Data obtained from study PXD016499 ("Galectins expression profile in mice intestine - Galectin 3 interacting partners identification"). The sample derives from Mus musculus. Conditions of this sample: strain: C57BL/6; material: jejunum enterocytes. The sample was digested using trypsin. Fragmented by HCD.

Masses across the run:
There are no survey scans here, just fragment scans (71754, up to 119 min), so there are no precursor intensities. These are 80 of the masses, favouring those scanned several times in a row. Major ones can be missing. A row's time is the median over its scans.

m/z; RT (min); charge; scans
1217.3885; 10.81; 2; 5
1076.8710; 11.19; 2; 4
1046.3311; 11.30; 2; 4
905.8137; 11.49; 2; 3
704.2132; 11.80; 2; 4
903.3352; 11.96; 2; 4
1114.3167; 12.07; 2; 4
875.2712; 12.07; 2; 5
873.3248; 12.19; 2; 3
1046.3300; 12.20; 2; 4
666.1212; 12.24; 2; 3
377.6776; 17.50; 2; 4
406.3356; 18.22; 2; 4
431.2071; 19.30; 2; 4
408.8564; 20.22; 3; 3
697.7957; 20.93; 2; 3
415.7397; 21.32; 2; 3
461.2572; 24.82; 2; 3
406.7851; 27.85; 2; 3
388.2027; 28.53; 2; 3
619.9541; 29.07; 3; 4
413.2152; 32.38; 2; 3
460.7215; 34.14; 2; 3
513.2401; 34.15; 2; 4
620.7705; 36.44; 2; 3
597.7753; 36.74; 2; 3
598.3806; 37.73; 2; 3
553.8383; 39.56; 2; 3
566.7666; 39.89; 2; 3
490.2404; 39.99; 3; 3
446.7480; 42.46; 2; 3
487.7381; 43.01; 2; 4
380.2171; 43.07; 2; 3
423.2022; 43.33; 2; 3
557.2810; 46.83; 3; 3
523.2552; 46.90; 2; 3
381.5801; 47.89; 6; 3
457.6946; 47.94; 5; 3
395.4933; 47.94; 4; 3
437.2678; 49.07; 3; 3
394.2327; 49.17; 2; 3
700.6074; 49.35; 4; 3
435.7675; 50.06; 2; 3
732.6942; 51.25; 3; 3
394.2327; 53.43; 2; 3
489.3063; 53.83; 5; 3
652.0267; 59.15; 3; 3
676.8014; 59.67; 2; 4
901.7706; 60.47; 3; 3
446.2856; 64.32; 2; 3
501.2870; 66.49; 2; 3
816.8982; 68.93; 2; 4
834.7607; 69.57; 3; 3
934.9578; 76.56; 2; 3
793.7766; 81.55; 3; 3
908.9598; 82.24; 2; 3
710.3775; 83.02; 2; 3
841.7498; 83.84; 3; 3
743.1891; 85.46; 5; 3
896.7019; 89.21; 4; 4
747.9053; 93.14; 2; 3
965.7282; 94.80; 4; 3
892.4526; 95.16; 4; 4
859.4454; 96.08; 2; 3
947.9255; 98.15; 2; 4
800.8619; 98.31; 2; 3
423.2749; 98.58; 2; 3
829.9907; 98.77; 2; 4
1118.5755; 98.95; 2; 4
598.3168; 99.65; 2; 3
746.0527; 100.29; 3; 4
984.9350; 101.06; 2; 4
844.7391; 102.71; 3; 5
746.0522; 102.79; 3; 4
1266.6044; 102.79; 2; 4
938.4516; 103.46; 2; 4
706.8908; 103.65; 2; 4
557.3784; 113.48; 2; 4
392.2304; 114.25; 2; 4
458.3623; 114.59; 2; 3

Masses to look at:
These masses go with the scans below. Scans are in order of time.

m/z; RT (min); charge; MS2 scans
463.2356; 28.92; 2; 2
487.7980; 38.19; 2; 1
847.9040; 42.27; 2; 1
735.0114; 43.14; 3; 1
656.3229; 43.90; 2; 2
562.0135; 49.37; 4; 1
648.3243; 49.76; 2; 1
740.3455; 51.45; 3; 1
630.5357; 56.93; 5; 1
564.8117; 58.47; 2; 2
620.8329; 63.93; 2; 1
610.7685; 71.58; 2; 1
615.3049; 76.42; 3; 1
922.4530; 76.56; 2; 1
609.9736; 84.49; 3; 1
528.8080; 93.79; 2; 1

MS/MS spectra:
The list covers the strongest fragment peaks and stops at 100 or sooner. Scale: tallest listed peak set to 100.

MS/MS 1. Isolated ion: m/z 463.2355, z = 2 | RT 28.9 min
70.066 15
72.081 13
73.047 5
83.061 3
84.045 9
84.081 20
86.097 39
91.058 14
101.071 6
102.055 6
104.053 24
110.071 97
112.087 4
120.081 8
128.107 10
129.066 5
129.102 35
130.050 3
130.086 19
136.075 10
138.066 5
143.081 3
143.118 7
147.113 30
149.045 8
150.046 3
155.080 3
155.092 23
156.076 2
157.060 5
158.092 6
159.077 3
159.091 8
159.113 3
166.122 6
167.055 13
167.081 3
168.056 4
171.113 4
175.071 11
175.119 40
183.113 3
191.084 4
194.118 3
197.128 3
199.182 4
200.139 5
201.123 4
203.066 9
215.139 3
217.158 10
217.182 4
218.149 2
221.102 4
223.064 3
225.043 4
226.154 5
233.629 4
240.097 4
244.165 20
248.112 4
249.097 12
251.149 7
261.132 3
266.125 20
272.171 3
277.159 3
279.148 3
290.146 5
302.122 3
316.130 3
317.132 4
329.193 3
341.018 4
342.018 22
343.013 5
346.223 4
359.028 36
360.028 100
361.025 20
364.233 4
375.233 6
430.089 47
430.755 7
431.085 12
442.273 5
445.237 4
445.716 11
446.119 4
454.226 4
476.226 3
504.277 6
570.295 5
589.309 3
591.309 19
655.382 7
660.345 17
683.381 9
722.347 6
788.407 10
Candidate sequences:
1. HQALWDR (near certain)
Annotation: [(175.119, "y1"), (290.146, "y2"), (476.226, "y3"), (589.309, "y4"), (660.345, "y5"), (788.407, "y6"), (266.125, "b2"), (158.092, "y1-NH3"), (248.112, "b2-H2O"), (249.097, "b2-NH3"), (454.226, "precursor-H2O 2+"), (84.045, "Imm-Q-NH3"), (86.097, "Imm-L/I"), (101.071, "Imm-Q"), (110.071, "Imm-H"), (112.087, "Imm-R-NH3"), (159.091, "Imm-W")]

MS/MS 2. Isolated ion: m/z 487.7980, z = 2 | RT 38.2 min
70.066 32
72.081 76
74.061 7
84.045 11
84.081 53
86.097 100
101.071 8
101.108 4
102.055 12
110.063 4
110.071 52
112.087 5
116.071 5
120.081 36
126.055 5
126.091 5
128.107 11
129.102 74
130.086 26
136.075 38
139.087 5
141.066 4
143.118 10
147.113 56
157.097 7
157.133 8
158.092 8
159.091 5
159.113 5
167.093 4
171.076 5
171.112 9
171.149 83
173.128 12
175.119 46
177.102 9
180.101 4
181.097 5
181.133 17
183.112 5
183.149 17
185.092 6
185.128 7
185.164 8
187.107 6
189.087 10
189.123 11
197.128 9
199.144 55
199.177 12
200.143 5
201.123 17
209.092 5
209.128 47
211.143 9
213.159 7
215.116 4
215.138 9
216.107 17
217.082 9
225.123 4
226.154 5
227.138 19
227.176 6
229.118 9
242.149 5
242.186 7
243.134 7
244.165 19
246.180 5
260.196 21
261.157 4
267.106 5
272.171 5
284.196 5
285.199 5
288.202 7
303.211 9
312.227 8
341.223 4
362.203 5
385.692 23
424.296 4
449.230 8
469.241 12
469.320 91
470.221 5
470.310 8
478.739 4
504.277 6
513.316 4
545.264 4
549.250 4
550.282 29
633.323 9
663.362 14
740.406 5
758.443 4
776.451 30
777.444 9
Candidate sequences:
1. VVLITSGGTK (near certain)
Annotation: [(147.113, "y1"), (362.203, "y4"), (449.230, "y5"), (225.123, "y5 2+"), (550.282, "y6"), (663.362, "y7"), (776.451, "y8"), (199.144, "b2"), (312.227, "b3"), (129.102, "y1-H2O"), (130.086, "y1-NH3"), (758.443, "y8-H2O"), (181.133, "b2-H2O"), (171.149, "a2"), (72.081, "Imm-V"), (74.061, "Imm-T"), (84.081, "Imm-K-NH3"), (86.097, "Imm-L/I"), (101.108, "Imm-K")]

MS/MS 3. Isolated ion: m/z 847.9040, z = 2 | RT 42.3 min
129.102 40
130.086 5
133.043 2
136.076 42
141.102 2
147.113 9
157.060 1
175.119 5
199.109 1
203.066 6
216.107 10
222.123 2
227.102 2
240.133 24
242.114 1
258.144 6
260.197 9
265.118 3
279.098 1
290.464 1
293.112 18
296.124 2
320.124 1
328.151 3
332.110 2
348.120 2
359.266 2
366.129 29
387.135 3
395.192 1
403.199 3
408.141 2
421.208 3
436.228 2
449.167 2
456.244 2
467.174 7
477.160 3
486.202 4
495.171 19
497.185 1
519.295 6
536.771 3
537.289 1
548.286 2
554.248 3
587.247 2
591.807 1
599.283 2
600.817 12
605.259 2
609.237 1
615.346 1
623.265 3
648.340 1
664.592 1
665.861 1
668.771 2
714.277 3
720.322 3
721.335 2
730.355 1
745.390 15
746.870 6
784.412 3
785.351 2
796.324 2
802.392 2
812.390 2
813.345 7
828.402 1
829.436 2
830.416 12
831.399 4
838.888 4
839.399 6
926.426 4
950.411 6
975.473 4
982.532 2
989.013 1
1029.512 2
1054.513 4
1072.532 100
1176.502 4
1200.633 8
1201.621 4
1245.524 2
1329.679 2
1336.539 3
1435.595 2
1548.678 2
Candidate sequences:
1. SDYEKPETPEC(cam)VLK (near certain)
Annotation: [(147.113, "y1"), (260.197, "y2"), (359.266, "y3"), (519.295, "y4"), (648.340, "y5"), (745.390, "y6"), (975.473, "y8"), (1072.532, "y9"), (536.771, "y9 2+"), (1200.633, "y10"), (600.817, "y10 2+"), (1329.679, "y11"), (746.870, "y12 2+"), (203.066, "b2"), (366.129, "b3"), (495.171, "b4"), (623.265, "b5"), (720.322, "b6"), (950.411, "b8"), (1176.502, "b10"), (1336.539, "b11"), (668.771, "b11 2+"), (1435.595, "b12"), (1548.678, "b13"), (129.102, "y1-H2O"), (130.086, "y1-NH3"), (1054.513, "y9-H2O"), (591.807, "y10-H2O 2+"), (348.120, "b3-H2O"), (477.160, "b4-H2O"), (605.259, "b5-H2O"), (467.174, "a4"), (838.888, "precursor-H2O 2+"), (199.109, "int TP"), (227.102, "int PE"), (240.133, "int EK-H2O"), (258.144, "int EK"), (265.118, "int YE-CO"), (279.098, "int DY"), (293.112, "int YE"), (328.151, "int PET"), (387.135, "int PEC(cam)"), (403.199, "int YEK-H2O"), (408.141, "int DYE"), (421.208, "int YEK"), (456.244, "int KPET"), (486.202, "int PEC(cam)V"), (554.248, "int PETPE"), (599.283, "int PEC(cam)VL"), (714.277, "int PETPEC(cam)"), (133.043, "Imm-C(cam)"), (136.076, "Imm-Y")]

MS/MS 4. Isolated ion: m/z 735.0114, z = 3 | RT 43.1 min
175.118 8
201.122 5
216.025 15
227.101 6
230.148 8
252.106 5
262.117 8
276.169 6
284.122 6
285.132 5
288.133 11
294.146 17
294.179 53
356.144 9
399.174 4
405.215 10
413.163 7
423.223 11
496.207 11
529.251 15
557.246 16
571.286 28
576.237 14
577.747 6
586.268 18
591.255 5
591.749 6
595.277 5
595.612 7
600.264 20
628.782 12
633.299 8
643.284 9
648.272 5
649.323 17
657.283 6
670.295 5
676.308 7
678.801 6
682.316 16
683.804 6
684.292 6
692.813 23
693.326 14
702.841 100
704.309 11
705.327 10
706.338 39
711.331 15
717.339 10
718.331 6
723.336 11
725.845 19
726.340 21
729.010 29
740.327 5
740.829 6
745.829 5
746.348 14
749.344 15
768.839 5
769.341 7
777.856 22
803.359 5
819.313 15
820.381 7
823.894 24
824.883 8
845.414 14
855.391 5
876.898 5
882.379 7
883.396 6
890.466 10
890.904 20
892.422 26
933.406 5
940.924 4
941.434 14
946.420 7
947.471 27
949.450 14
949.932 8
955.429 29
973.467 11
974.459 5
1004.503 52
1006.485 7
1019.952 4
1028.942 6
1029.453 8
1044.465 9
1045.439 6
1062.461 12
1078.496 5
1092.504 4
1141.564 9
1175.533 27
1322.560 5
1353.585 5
Candidate sequences:
1. ASFNHFDKDHGGALGPEEFK (near certain)
Annotation: [(294.179, "y2"), (423.223, "y3"), (649.323, "y5"), (706.338, "y6"), (890.466, "y8"), (947.471, "y9"), (1004.503, "y10"), (1141.564, "y11"), (571.286, "y11 2+"), (823.894, "y15 2+"), (892.422, "y16 2+"), (949.450, "y17 2+"), (633.299, "y17 3+"), (682.316, "y18 3+"), (711.331, "y19 3+"), (557.246, "b5"), (704.309, "b6"), (1062.461, "b9"), (600.264, "b10 2+"), (628.782, "b11 2+"), (657.283, "b12 2+"), (692.813, "b13 2+"), (749.344, "b14 2+"), (777.856, "b15 2+"), (890.904, "b17 2+"), (955.429, "b18 2+"), (276.169, "y2-H2O"), (405.215, "y3-H2O"), (940.924, "y17-NH3 2+"), (288.133, "b3-H2O"), (1044.465, "b9-H2O"), (1045.439, "b9-NH3"), (591.255, "b10-H2O 2+"), (591.749, "b10-NH3 2+"), (648.272, "b12-H2O 2+"), (683.804, "b13-H2O 2+"), (684.292, "b13-NH3 2+"), (740.829, "b14-NH3 2+"), (769.341, "b15-NH3 2+"), (882.379, "b17-NH3 2+"), (946.420, "b18-H2O 2+"), (1019.952, "b19-H2O 2+"), (529.251, "a5"), (729.010, "precursor-H2O 3+"), (227.101, "int PE"), (252.106, "int NH"), (262.117, "int FN"), (284.122, "int GPE"), (285.132, "int HF"), (356.144, "int PEE"), (399.174, "int FNH"), (413.163, "int GPEE")]

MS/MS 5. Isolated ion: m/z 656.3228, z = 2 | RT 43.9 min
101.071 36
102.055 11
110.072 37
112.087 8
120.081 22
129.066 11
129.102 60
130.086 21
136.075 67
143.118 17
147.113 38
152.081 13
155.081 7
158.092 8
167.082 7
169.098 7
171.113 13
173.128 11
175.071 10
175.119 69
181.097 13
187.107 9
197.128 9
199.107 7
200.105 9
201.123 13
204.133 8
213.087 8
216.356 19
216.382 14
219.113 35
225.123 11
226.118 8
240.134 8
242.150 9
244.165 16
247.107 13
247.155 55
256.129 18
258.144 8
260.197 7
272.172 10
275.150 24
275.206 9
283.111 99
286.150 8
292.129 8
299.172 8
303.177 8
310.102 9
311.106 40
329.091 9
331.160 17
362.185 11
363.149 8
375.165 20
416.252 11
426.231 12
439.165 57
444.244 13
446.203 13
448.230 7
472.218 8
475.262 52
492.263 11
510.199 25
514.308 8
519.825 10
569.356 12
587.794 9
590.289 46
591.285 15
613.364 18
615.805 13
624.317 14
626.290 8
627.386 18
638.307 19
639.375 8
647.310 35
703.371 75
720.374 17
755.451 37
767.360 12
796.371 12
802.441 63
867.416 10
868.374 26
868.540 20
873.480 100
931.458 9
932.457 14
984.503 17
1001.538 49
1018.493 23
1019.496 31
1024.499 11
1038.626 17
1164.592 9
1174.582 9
Candidate sequences:
1. M(ox)YQAVLDATQR (near certain)
Annotation: [(175.119, "y1"), (303.177, "y2"), (475.262, "y4"), (590.289, "y5"), (703.371, "y6"), (802.441, "y7"), (873.480, "y8"), (1001.538, "y9"), (1164.592, "y10"), (311.106, "b2"), (439.165, "b3"), (510.199, "b4"), (158.092, "y1-NH3"), (286.150, "y2-NH3"), (984.503, "y9-NH3"), (492.263, "y9-H2O 2+"), (247.107, "b2-CH4SO"), (375.165, "b3-CH4SO"), (446.203, "b4-CH4SO"), (283.111, "a2"), (647.310, "precursor-H2O 2+"), (143.118, "int AV-CO"), (171.113, "int AV"), (200.105, "int QA"), (292.129, "int YQ"), (299.172, "int QAV"), (101.071, "Imm-Q"), (112.087, "Imm-R-NH3"), (136.075, "Imm-Y")]

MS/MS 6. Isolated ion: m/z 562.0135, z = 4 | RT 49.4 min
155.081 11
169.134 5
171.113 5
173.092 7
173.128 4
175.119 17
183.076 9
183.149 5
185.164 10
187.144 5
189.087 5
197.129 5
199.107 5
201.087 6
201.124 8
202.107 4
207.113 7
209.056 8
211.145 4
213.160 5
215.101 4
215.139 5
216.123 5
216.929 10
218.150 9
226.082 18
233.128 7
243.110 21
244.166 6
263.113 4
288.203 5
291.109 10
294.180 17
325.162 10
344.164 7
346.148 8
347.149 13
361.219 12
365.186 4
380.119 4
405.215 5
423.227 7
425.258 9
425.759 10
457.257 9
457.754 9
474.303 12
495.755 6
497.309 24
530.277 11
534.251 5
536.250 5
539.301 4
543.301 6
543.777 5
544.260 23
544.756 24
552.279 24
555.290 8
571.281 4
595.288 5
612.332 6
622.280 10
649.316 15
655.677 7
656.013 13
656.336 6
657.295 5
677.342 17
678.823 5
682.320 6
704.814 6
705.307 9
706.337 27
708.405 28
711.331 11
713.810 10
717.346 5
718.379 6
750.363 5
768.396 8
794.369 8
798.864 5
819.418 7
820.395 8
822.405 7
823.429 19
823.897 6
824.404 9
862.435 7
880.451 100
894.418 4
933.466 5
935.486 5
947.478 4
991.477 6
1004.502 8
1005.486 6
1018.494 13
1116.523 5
Against scan 4, the neutral mass is about 42.01 Da heavier. The peaks in common include that scan's y5, y6, y9, y10, y11 2+, y15 2+, y18 3+ and y19 3+. Shifted by that mass, divided by the ion's charge: that scan's b13 2+ to 713.810, b15 2+ to 798.864.
Candidate sequences:
1. (ac)-ASFNHFDKDHGGALGPEEFK (very likely)
Annotation: [(294.180, "y2"), (423.227, "y3"), (649.316, "y5"), (325.162, "y5 2+"), (706.337, "y6"), (819.418, "y7"), (947.478, "y9"), (1004.502, "y10"), (571.281, "y11 2+"), (750.363, "y14 2+"), (823.897, "y15 2+"), (595.288, "y16 3+"), (682.320, "y18 3+"), (711.331, "y19 3+"), (201.087, "b2"), (713.810, "b13 2+"), (798.864, "b15 2+"), (405.215, "y3-H2O"), (534.251, "y4-H2O"), (183.076, "b2-H2O"), (704.814, "b13-H2O 2+"), (705.307, "b13-NH3 2+"), (173.092, "a2"), (824.404, "y15 2+ M+1")]

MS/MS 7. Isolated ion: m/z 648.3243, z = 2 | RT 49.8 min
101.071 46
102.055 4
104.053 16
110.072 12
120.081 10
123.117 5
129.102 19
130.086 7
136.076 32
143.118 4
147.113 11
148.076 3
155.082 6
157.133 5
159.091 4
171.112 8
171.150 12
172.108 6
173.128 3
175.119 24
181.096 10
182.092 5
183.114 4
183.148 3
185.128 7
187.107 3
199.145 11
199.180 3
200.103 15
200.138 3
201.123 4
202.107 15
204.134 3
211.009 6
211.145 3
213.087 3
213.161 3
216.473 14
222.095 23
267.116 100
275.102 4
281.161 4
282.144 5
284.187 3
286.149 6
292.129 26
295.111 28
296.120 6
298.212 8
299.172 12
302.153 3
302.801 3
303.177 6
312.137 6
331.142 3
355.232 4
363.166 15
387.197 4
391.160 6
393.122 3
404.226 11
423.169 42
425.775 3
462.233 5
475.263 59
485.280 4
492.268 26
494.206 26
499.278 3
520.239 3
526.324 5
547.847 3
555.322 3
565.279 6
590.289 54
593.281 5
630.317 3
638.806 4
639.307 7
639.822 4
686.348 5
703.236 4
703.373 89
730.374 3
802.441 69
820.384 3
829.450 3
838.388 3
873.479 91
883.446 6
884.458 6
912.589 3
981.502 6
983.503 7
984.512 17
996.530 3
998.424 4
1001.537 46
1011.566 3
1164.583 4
Relative to scan 5, this peptide measures about 16.00 Da lighter. Recurring here: that scan's y1, y2, y4, y5, y6, y7, y8 and y9. Shifted by that mass: that scan's b2 to 295.111, b3 to 423.169, b4 to 494.206.
Candidate sequences:
1. MYQAVLDATQR (near certain)
Annotation: [(175.119, "y1"), (303.177, "y2"), (404.226, "y3"), (475.263, "y4"), (590.289, "y5"), (703.373, "y6"), (802.441, "y7"), (873.479, "y8"), (1001.537, "y9"), (295.111, "b2"), (423.169, "b3"), (494.206, "b4"), (286.149, "y2-NH3"), (387.197, "y3-NH3"), (686.348, "y6-NH3"), (984.512, "y9-NH3"), (492.268, "y9-H2O 2+"), (267.116, "a2"), (143.118, "int AV-CO"), (171.112, "int AV"), (172.108, "int QA-CO"), (200.103, "int QA"), (213.161, "int VL"), (292.129, "int YQ"), (299.172, "int QAV"), (363.166, "int YQA"), (462.233, "int YQAV"), (101.071, "Imm-Q"), (104.053, "Imm-M"), (136.076, "Imm-Y")]

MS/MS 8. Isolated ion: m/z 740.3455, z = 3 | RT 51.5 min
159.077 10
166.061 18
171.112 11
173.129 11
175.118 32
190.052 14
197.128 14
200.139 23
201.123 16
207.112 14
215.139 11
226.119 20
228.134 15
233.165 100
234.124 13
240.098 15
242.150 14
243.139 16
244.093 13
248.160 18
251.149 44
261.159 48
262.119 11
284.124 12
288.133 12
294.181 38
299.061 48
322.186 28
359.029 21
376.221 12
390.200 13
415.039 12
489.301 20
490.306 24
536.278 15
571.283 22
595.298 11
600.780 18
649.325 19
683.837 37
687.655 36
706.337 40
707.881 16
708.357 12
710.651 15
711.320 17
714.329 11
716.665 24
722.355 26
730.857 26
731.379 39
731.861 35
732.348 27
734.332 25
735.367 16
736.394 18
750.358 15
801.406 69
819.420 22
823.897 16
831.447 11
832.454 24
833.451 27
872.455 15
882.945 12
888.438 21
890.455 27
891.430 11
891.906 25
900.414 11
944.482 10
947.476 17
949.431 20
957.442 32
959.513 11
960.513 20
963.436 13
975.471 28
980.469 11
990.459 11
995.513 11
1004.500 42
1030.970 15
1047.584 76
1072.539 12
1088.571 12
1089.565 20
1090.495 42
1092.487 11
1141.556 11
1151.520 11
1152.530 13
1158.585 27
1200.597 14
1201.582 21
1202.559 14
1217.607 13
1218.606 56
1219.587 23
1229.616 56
Compared with scan 4, this peptide measures about 16.00 Da heavier. Recurring here: scan 4's y5, y6, y8, y9, y10, y11, y11 2+ and y15 2+. Moved by the same mass, divided by the ion's charge: that scan's y16 2+ to 900.414, y17 2+ to 957.442, y18 3+ to 687.655, y19 3+ to 716.665.
Candidate sequences:
1. ASFNH(ox)FDKDHGGALGPEEFK (very likely)
Annotation: [(294.181, "y2"), (649.325, "y5"), (706.337, "y6"), (819.420, "y7"), (890.455, "y8"), (947.476, "y9"), (1004.500, "y10"), (1141.556, "y11"), (571.283, "y11 2+"), (750.358, "y14 2+"), (823.897, "y15 2+"), (900.414, "y16 2+"), (957.442, "y17 2+"), (1030.970, "y18 2+"), (687.655, "y18 3+"), (716.665, "y19 3+"), (159.077, "b2"), (963.436, "b8"), (801.406, "y7-H2O"), (872.455, "y8-H2O"), (683.837, "y13-H2O 2+"), (891.430, "y16-H2O 2+"), (891.906, "y16-NH3 2+"), (288.133, "b3-H2O"), (734.332, "precursor-H2O 3+"), (242.150, "int GAL"), (284.124, "int GPE")]

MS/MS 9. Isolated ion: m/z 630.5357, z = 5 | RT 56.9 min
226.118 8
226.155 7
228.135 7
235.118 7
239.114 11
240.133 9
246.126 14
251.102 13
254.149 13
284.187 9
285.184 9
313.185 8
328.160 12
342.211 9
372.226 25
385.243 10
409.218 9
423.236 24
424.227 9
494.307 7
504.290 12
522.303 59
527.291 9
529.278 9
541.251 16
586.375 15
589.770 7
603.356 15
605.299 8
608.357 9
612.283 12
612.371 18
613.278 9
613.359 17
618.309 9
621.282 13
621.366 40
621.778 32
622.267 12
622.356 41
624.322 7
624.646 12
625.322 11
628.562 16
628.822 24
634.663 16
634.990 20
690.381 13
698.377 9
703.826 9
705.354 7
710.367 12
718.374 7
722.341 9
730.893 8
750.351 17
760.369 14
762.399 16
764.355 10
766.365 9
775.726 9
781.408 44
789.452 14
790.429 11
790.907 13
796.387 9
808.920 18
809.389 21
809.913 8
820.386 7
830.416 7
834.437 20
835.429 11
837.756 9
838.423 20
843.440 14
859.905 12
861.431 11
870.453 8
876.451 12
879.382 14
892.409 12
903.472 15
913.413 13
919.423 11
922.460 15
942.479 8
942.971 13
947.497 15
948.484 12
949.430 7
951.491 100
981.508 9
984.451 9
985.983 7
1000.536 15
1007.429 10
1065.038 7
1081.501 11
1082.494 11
Candidate sequences:
1. HTIAVVWGGVNIPHSPYRVNIGQGSHPQK (very likely)
Annotation: [(372.226, "y3"), (781.408, "y7"), (838.423, "y8"), (951.491, "y9"), (790.907, "y14 2+"), (834.437, "y15 2+"), (634.663, "y17 3+"), (1065.038, "y19 2+"), (710.367, "y19 3+"), (762.399, "y21 3+"), (843.440, "y23 3+"), (876.451, "y24 3+"), (239.114, "b2"), (423.236, "b4"), (522.303, "b5"), (621.366, "b6"), (764.355, "y7-NH3"), (942.479, "y17-H2O 2+"), (942.971, "y17-NH3 2+"), (504.290, "b5-H2O"), (603.356, "b6-H2O"), (789.452, "b7-H2O"), (903.472, "b9-H2O"), (494.307, "a5"), (328.160, "int GGVN"), (385.243, "int TIAV")]

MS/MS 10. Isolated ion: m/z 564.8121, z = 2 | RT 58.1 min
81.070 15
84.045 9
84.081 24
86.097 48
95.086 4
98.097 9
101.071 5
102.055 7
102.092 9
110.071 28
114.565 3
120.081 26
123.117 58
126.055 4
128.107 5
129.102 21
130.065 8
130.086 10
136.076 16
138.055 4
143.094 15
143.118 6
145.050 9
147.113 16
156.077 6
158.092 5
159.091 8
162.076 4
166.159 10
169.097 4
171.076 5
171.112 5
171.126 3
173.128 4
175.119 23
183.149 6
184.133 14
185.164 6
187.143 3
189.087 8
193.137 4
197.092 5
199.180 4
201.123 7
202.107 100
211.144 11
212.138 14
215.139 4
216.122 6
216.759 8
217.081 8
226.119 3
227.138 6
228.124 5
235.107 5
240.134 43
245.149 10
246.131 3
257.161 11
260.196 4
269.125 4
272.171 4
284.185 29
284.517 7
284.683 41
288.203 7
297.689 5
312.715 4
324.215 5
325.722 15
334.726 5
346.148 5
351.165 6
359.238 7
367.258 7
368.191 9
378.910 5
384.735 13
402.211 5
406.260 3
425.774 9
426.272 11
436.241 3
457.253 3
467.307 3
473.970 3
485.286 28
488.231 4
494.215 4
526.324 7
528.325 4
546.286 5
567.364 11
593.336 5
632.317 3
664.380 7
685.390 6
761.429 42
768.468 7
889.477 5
Candidate sequences:
1. (+26)-VNQPASFAIR (likely)
Annotation: [(175.119, "y1"), (288.203, "y2"), (359.238, "y3"), (593.336, "y5"), (664.380, "y6"), (761.429, "y7"), (889.477, "y8"), (240.134, "b2"), (368.191, "b3"), (158.092, "y1-NH3"), (436.241, "y8-H2O 2+"), (351.165, "b3-NH3"), (98.097, "a1"), (212.138, "a2"), (84.045, "Imm-Q-NH3"), (86.097, "Imm-L/I"), (101.071, "Imm-Q"), (120.081, "Imm-F")]

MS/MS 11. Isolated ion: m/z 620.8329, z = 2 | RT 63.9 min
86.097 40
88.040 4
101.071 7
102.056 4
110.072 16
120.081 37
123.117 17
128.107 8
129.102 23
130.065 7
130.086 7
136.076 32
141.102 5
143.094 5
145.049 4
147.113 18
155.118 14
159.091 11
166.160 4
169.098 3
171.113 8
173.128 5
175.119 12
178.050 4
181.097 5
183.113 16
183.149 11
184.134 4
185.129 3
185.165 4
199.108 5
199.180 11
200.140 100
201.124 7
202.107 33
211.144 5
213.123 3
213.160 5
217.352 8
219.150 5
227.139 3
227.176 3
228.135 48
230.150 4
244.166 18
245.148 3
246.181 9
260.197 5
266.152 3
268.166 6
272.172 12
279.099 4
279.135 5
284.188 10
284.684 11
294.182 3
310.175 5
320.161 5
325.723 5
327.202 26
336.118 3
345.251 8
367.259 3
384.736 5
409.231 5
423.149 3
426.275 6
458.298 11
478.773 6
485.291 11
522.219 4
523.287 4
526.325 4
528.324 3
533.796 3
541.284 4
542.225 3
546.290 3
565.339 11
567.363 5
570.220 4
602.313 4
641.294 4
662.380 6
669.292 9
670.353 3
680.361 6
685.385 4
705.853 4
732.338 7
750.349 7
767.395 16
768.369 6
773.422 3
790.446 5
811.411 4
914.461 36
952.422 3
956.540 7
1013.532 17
Candidate sequences:
1. NLVFSDGYVVK (near certain)
Annotation: [(147.113, "y1"), (246.181, "y2"), (345.251, "y3"), (565.339, "y5"), (680.361, "y6"), (767.395, "y7"), (914.461, "y8"), (1013.532, "y9"), (228.135, "b2"), (327.202, "b3"), (129.102, "y1-H2O"), (130.086, "y1-NH3"), (310.175, "b3-NH3"), (200.140, "a2"), (185.165, "int LV-CO"), (213.160, "int LV"), (320.161, "int GYV"), (336.118, "int DGY"), (423.149, "int SDGY"), (86.097, "Imm-L/I"), (88.040, "Imm-D"), (120.081, "Imm-F"), (136.076, "Imm-Y")]

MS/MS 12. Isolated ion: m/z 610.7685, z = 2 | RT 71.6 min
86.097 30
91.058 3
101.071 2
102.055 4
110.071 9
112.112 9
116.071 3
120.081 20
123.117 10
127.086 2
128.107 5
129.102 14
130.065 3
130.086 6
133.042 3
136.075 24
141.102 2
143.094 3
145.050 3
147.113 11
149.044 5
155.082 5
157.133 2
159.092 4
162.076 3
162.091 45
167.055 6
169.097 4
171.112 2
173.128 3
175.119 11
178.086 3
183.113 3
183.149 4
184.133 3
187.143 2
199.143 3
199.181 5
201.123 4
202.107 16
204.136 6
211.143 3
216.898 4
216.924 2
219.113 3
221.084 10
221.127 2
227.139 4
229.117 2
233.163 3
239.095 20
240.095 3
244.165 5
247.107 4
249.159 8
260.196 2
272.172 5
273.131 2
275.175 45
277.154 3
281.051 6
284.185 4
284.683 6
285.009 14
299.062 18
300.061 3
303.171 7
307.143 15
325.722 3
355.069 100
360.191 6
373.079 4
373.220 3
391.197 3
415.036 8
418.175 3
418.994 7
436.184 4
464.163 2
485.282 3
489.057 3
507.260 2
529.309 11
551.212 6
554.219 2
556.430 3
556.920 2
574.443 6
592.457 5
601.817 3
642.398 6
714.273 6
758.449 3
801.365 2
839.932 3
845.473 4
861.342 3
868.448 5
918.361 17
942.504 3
Candidate sequences:
1. (+26)-IYGFYDEC(cam)K (likely)
Annotation: [(147.113, "y1"), (307.143, "y2"), (436.184, "y3"), (551.212, "y4"), (714.273, "y5"), (861.342, "y6"), (918.361, "y7"), (303.171, "b2"), (360.191, "b3"), (507.260, "b4"), (129.102, "y1-H2O"), (130.086, "y1-NH3"), (418.175, "y3-H2O"), (112.112, "a1"), (275.175, "a2"), (86.097, "Imm-L/I"), (102.055, "Imm-E"), (120.081, "Imm-F"), (133.042, "Imm-C(cam)"), (136.075, "Imm-Y")]

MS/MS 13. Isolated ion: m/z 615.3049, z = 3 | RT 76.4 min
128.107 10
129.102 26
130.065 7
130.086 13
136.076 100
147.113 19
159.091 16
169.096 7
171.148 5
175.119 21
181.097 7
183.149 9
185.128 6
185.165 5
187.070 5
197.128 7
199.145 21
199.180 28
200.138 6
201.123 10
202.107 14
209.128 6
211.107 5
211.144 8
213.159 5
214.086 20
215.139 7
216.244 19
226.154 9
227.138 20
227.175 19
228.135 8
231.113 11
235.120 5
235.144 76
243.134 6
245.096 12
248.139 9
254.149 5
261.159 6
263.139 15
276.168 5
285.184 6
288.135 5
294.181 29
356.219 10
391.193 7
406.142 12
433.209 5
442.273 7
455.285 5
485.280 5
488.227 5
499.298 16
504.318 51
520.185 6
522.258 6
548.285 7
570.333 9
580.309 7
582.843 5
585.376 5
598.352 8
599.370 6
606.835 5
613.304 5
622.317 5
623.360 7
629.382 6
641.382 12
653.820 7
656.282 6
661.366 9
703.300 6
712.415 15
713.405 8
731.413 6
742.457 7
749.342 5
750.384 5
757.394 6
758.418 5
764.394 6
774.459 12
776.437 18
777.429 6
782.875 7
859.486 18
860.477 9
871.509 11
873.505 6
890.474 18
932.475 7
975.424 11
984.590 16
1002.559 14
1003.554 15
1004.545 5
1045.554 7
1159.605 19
Candidate sequences:
1. YVQFM(ox)GGWFAHPIFK (near certain)
Annotation: [(147.113, "y1"), (294.181, "y2"), (504.318, "y4"), (641.382, "y5"), (712.415, "y6"), (859.486, "y7"), (1045.554, "y8"), (1159.605, "y10"), (580.309, "y10 2+"), (653.820, "y11 2+"), (263.139, "b2"), (391.193, "b3"), (129.102, "y1-H2O"), (130.086, "y1-NH3"), (782.875, "y13-NH3 2+"), (235.144, "a2"), (136.076, "Imm-Y"), (159.091, "Imm-W")]

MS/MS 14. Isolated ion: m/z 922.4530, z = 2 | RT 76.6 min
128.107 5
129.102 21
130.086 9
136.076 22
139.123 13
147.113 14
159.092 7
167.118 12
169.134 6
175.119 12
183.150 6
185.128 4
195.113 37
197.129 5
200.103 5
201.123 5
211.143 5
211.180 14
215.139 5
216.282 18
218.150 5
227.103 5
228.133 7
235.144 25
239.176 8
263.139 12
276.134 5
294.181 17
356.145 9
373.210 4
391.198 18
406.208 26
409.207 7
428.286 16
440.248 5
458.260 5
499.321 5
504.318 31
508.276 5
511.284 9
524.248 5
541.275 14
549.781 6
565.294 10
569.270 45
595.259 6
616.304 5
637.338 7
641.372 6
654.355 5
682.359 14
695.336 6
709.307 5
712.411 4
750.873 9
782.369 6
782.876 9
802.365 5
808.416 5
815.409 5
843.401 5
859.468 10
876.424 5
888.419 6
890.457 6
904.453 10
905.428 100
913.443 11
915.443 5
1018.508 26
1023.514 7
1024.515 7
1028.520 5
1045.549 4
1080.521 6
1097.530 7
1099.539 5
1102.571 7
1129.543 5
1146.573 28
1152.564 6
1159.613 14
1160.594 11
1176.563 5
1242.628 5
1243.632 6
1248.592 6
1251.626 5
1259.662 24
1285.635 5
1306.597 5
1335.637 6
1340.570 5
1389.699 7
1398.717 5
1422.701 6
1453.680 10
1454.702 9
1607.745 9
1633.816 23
Same neutral mass as scan 13, in a different charge state and at about the same time. Recurring here: scan 13's y1, y2, y4, y5, y6, y7, y8 and y10.
Candidate sequences:
1. YVQFM(ox)GGWFAHPIFK (near certain)
Annotation: [(147.113, "y1"), (294.181, "y2"), (504.318, "y4"), (641.372, "y5"), (712.411, "y6"), (859.468, "y7"), (1045.549, "y8"), (1102.571, "y9"), (1159.613, "y10"), (1453.680, "y12"), (263.139, "b2"), (391.198, "b3"), (1340.570, "b11"), (129.102, "y1-H2O"), (130.086, "y1-NH3"), (1028.520, "y8-NH3"), (1389.699, "y12-CH4SO"), (782.876, "y13-NH3 2+"), (235.144, "a2"), (913.443, "precursor-H2O 2+"), (136.076, "Imm-Y"), (159.092, "Imm-W")]

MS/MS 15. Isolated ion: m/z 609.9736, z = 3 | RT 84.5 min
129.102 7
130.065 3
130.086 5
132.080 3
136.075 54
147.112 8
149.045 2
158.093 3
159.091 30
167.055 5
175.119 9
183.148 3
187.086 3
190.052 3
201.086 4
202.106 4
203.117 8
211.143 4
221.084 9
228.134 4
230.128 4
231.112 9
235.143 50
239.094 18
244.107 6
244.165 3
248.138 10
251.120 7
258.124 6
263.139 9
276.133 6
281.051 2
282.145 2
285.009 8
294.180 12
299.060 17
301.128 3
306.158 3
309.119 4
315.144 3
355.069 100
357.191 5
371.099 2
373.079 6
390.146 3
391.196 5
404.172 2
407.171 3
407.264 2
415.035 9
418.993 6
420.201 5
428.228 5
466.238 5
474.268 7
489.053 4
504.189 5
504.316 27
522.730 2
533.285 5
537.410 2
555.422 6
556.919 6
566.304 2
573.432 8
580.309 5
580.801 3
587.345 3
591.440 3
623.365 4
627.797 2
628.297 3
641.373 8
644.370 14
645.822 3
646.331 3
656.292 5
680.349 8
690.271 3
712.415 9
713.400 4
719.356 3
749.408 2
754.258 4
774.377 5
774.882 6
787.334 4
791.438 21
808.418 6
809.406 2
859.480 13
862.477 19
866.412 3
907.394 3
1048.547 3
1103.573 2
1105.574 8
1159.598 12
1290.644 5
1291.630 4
Against scan 14, the neutral mass is about 15.99 Da lighter. The peaks in common include scan 14's b3, y1, y2, y4, y5, y6, y7 and y10.
Candidate sequences:
1. YVQFMGGWFAHPIFK (near certain)
Annotation: [(147.112, "y1"), (294.180, "y2"), (407.264, "y3"), (504.316, "y4"), (641.373, "y5"), (712.415, "y6"), (859.480, "y7"), (1159.598, "y10"), (580.309, "y10 2+"), (1290.644, "y11"), (645.822, "y11 2+"), (719.356, "y12 2+"), (263.139, "b2"), (391.196, "b3"), (129.102, "y1-H2O"), (130.086, "y1-NH3"), (774.882, "y13-NH3 2+"), (235.143, "a2"), (301.128, "int GGW"), (407.171, "int QFM"), (136.075, "Imm-Y"), (159.091, "Imm-W")]

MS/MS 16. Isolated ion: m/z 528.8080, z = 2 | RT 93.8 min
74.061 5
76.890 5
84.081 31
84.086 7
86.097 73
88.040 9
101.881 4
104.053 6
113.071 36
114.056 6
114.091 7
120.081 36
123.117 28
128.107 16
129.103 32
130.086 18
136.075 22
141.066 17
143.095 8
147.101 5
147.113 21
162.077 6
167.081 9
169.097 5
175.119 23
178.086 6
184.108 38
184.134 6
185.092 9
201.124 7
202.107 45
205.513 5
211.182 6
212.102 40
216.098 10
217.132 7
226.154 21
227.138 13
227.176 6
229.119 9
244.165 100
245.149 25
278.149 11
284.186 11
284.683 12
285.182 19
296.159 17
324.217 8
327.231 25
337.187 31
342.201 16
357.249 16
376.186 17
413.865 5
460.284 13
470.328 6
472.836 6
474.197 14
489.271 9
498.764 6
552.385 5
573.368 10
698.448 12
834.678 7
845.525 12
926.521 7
Candidate sequences:
1. (+26)-NAFDLLLPK (very likely)
Annotation: [(147.113, "y1"), (244.165, "y2"), (357.249, "y3"), (698.448, "y6"), (141.066, "b1"), (212.102, "b2"), (474.197, "b4"), (129.103, "y1-H2O"), (130.086, "y1-NH3"), (226.154, "y2-H2O"), (227.138, "y2-NH3"), (113.071, "a1"), (184.108, "a2"), (201.124, "int DL-CO"), (227.176, "int LL"), (229.119, "int DL"), (342.201, "int DLL"), (376.186, "int FDL"), (489.271, "int FDLL"), (84.081, "Imm-K-NH3"), (86.097, "Imm-L/I"), (88.040, "Imm-D"), (120.081, "Imm-F")]

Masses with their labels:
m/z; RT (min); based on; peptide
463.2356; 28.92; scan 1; HQALWDR
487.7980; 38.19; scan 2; VVLITSGGTK
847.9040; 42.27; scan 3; SDYEKPETPEC(cam)VLK
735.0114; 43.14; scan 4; ASFNHFDKDHGGALGPEEFK
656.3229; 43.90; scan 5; M(ox)YQAVLDATQR
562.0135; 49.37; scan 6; (ac)-ASFNHFDKDHGGALGPEEFK
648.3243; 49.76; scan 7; MYQAVLDATQR
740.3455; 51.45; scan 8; ASFNH(ox)FDKDHGGALGPEEFK
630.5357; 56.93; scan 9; HTIAVVWGGVNIPHSPYRVNIGQGSHPQK
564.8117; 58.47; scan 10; (+26)-VNQPASFAIR (uncertain)
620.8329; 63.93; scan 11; NLVFSDGYVVK
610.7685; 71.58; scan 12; (+26)-IYGFYDEC(cam)K (uncertain)
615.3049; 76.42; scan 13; YVQFM(ox)GGWFAHPIFK
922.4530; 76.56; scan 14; YVQFM(ox)GGWFAHPIFK
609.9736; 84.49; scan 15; YVQFMGGWFAHPIFK
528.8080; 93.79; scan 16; (+26)-NAFDLLLPK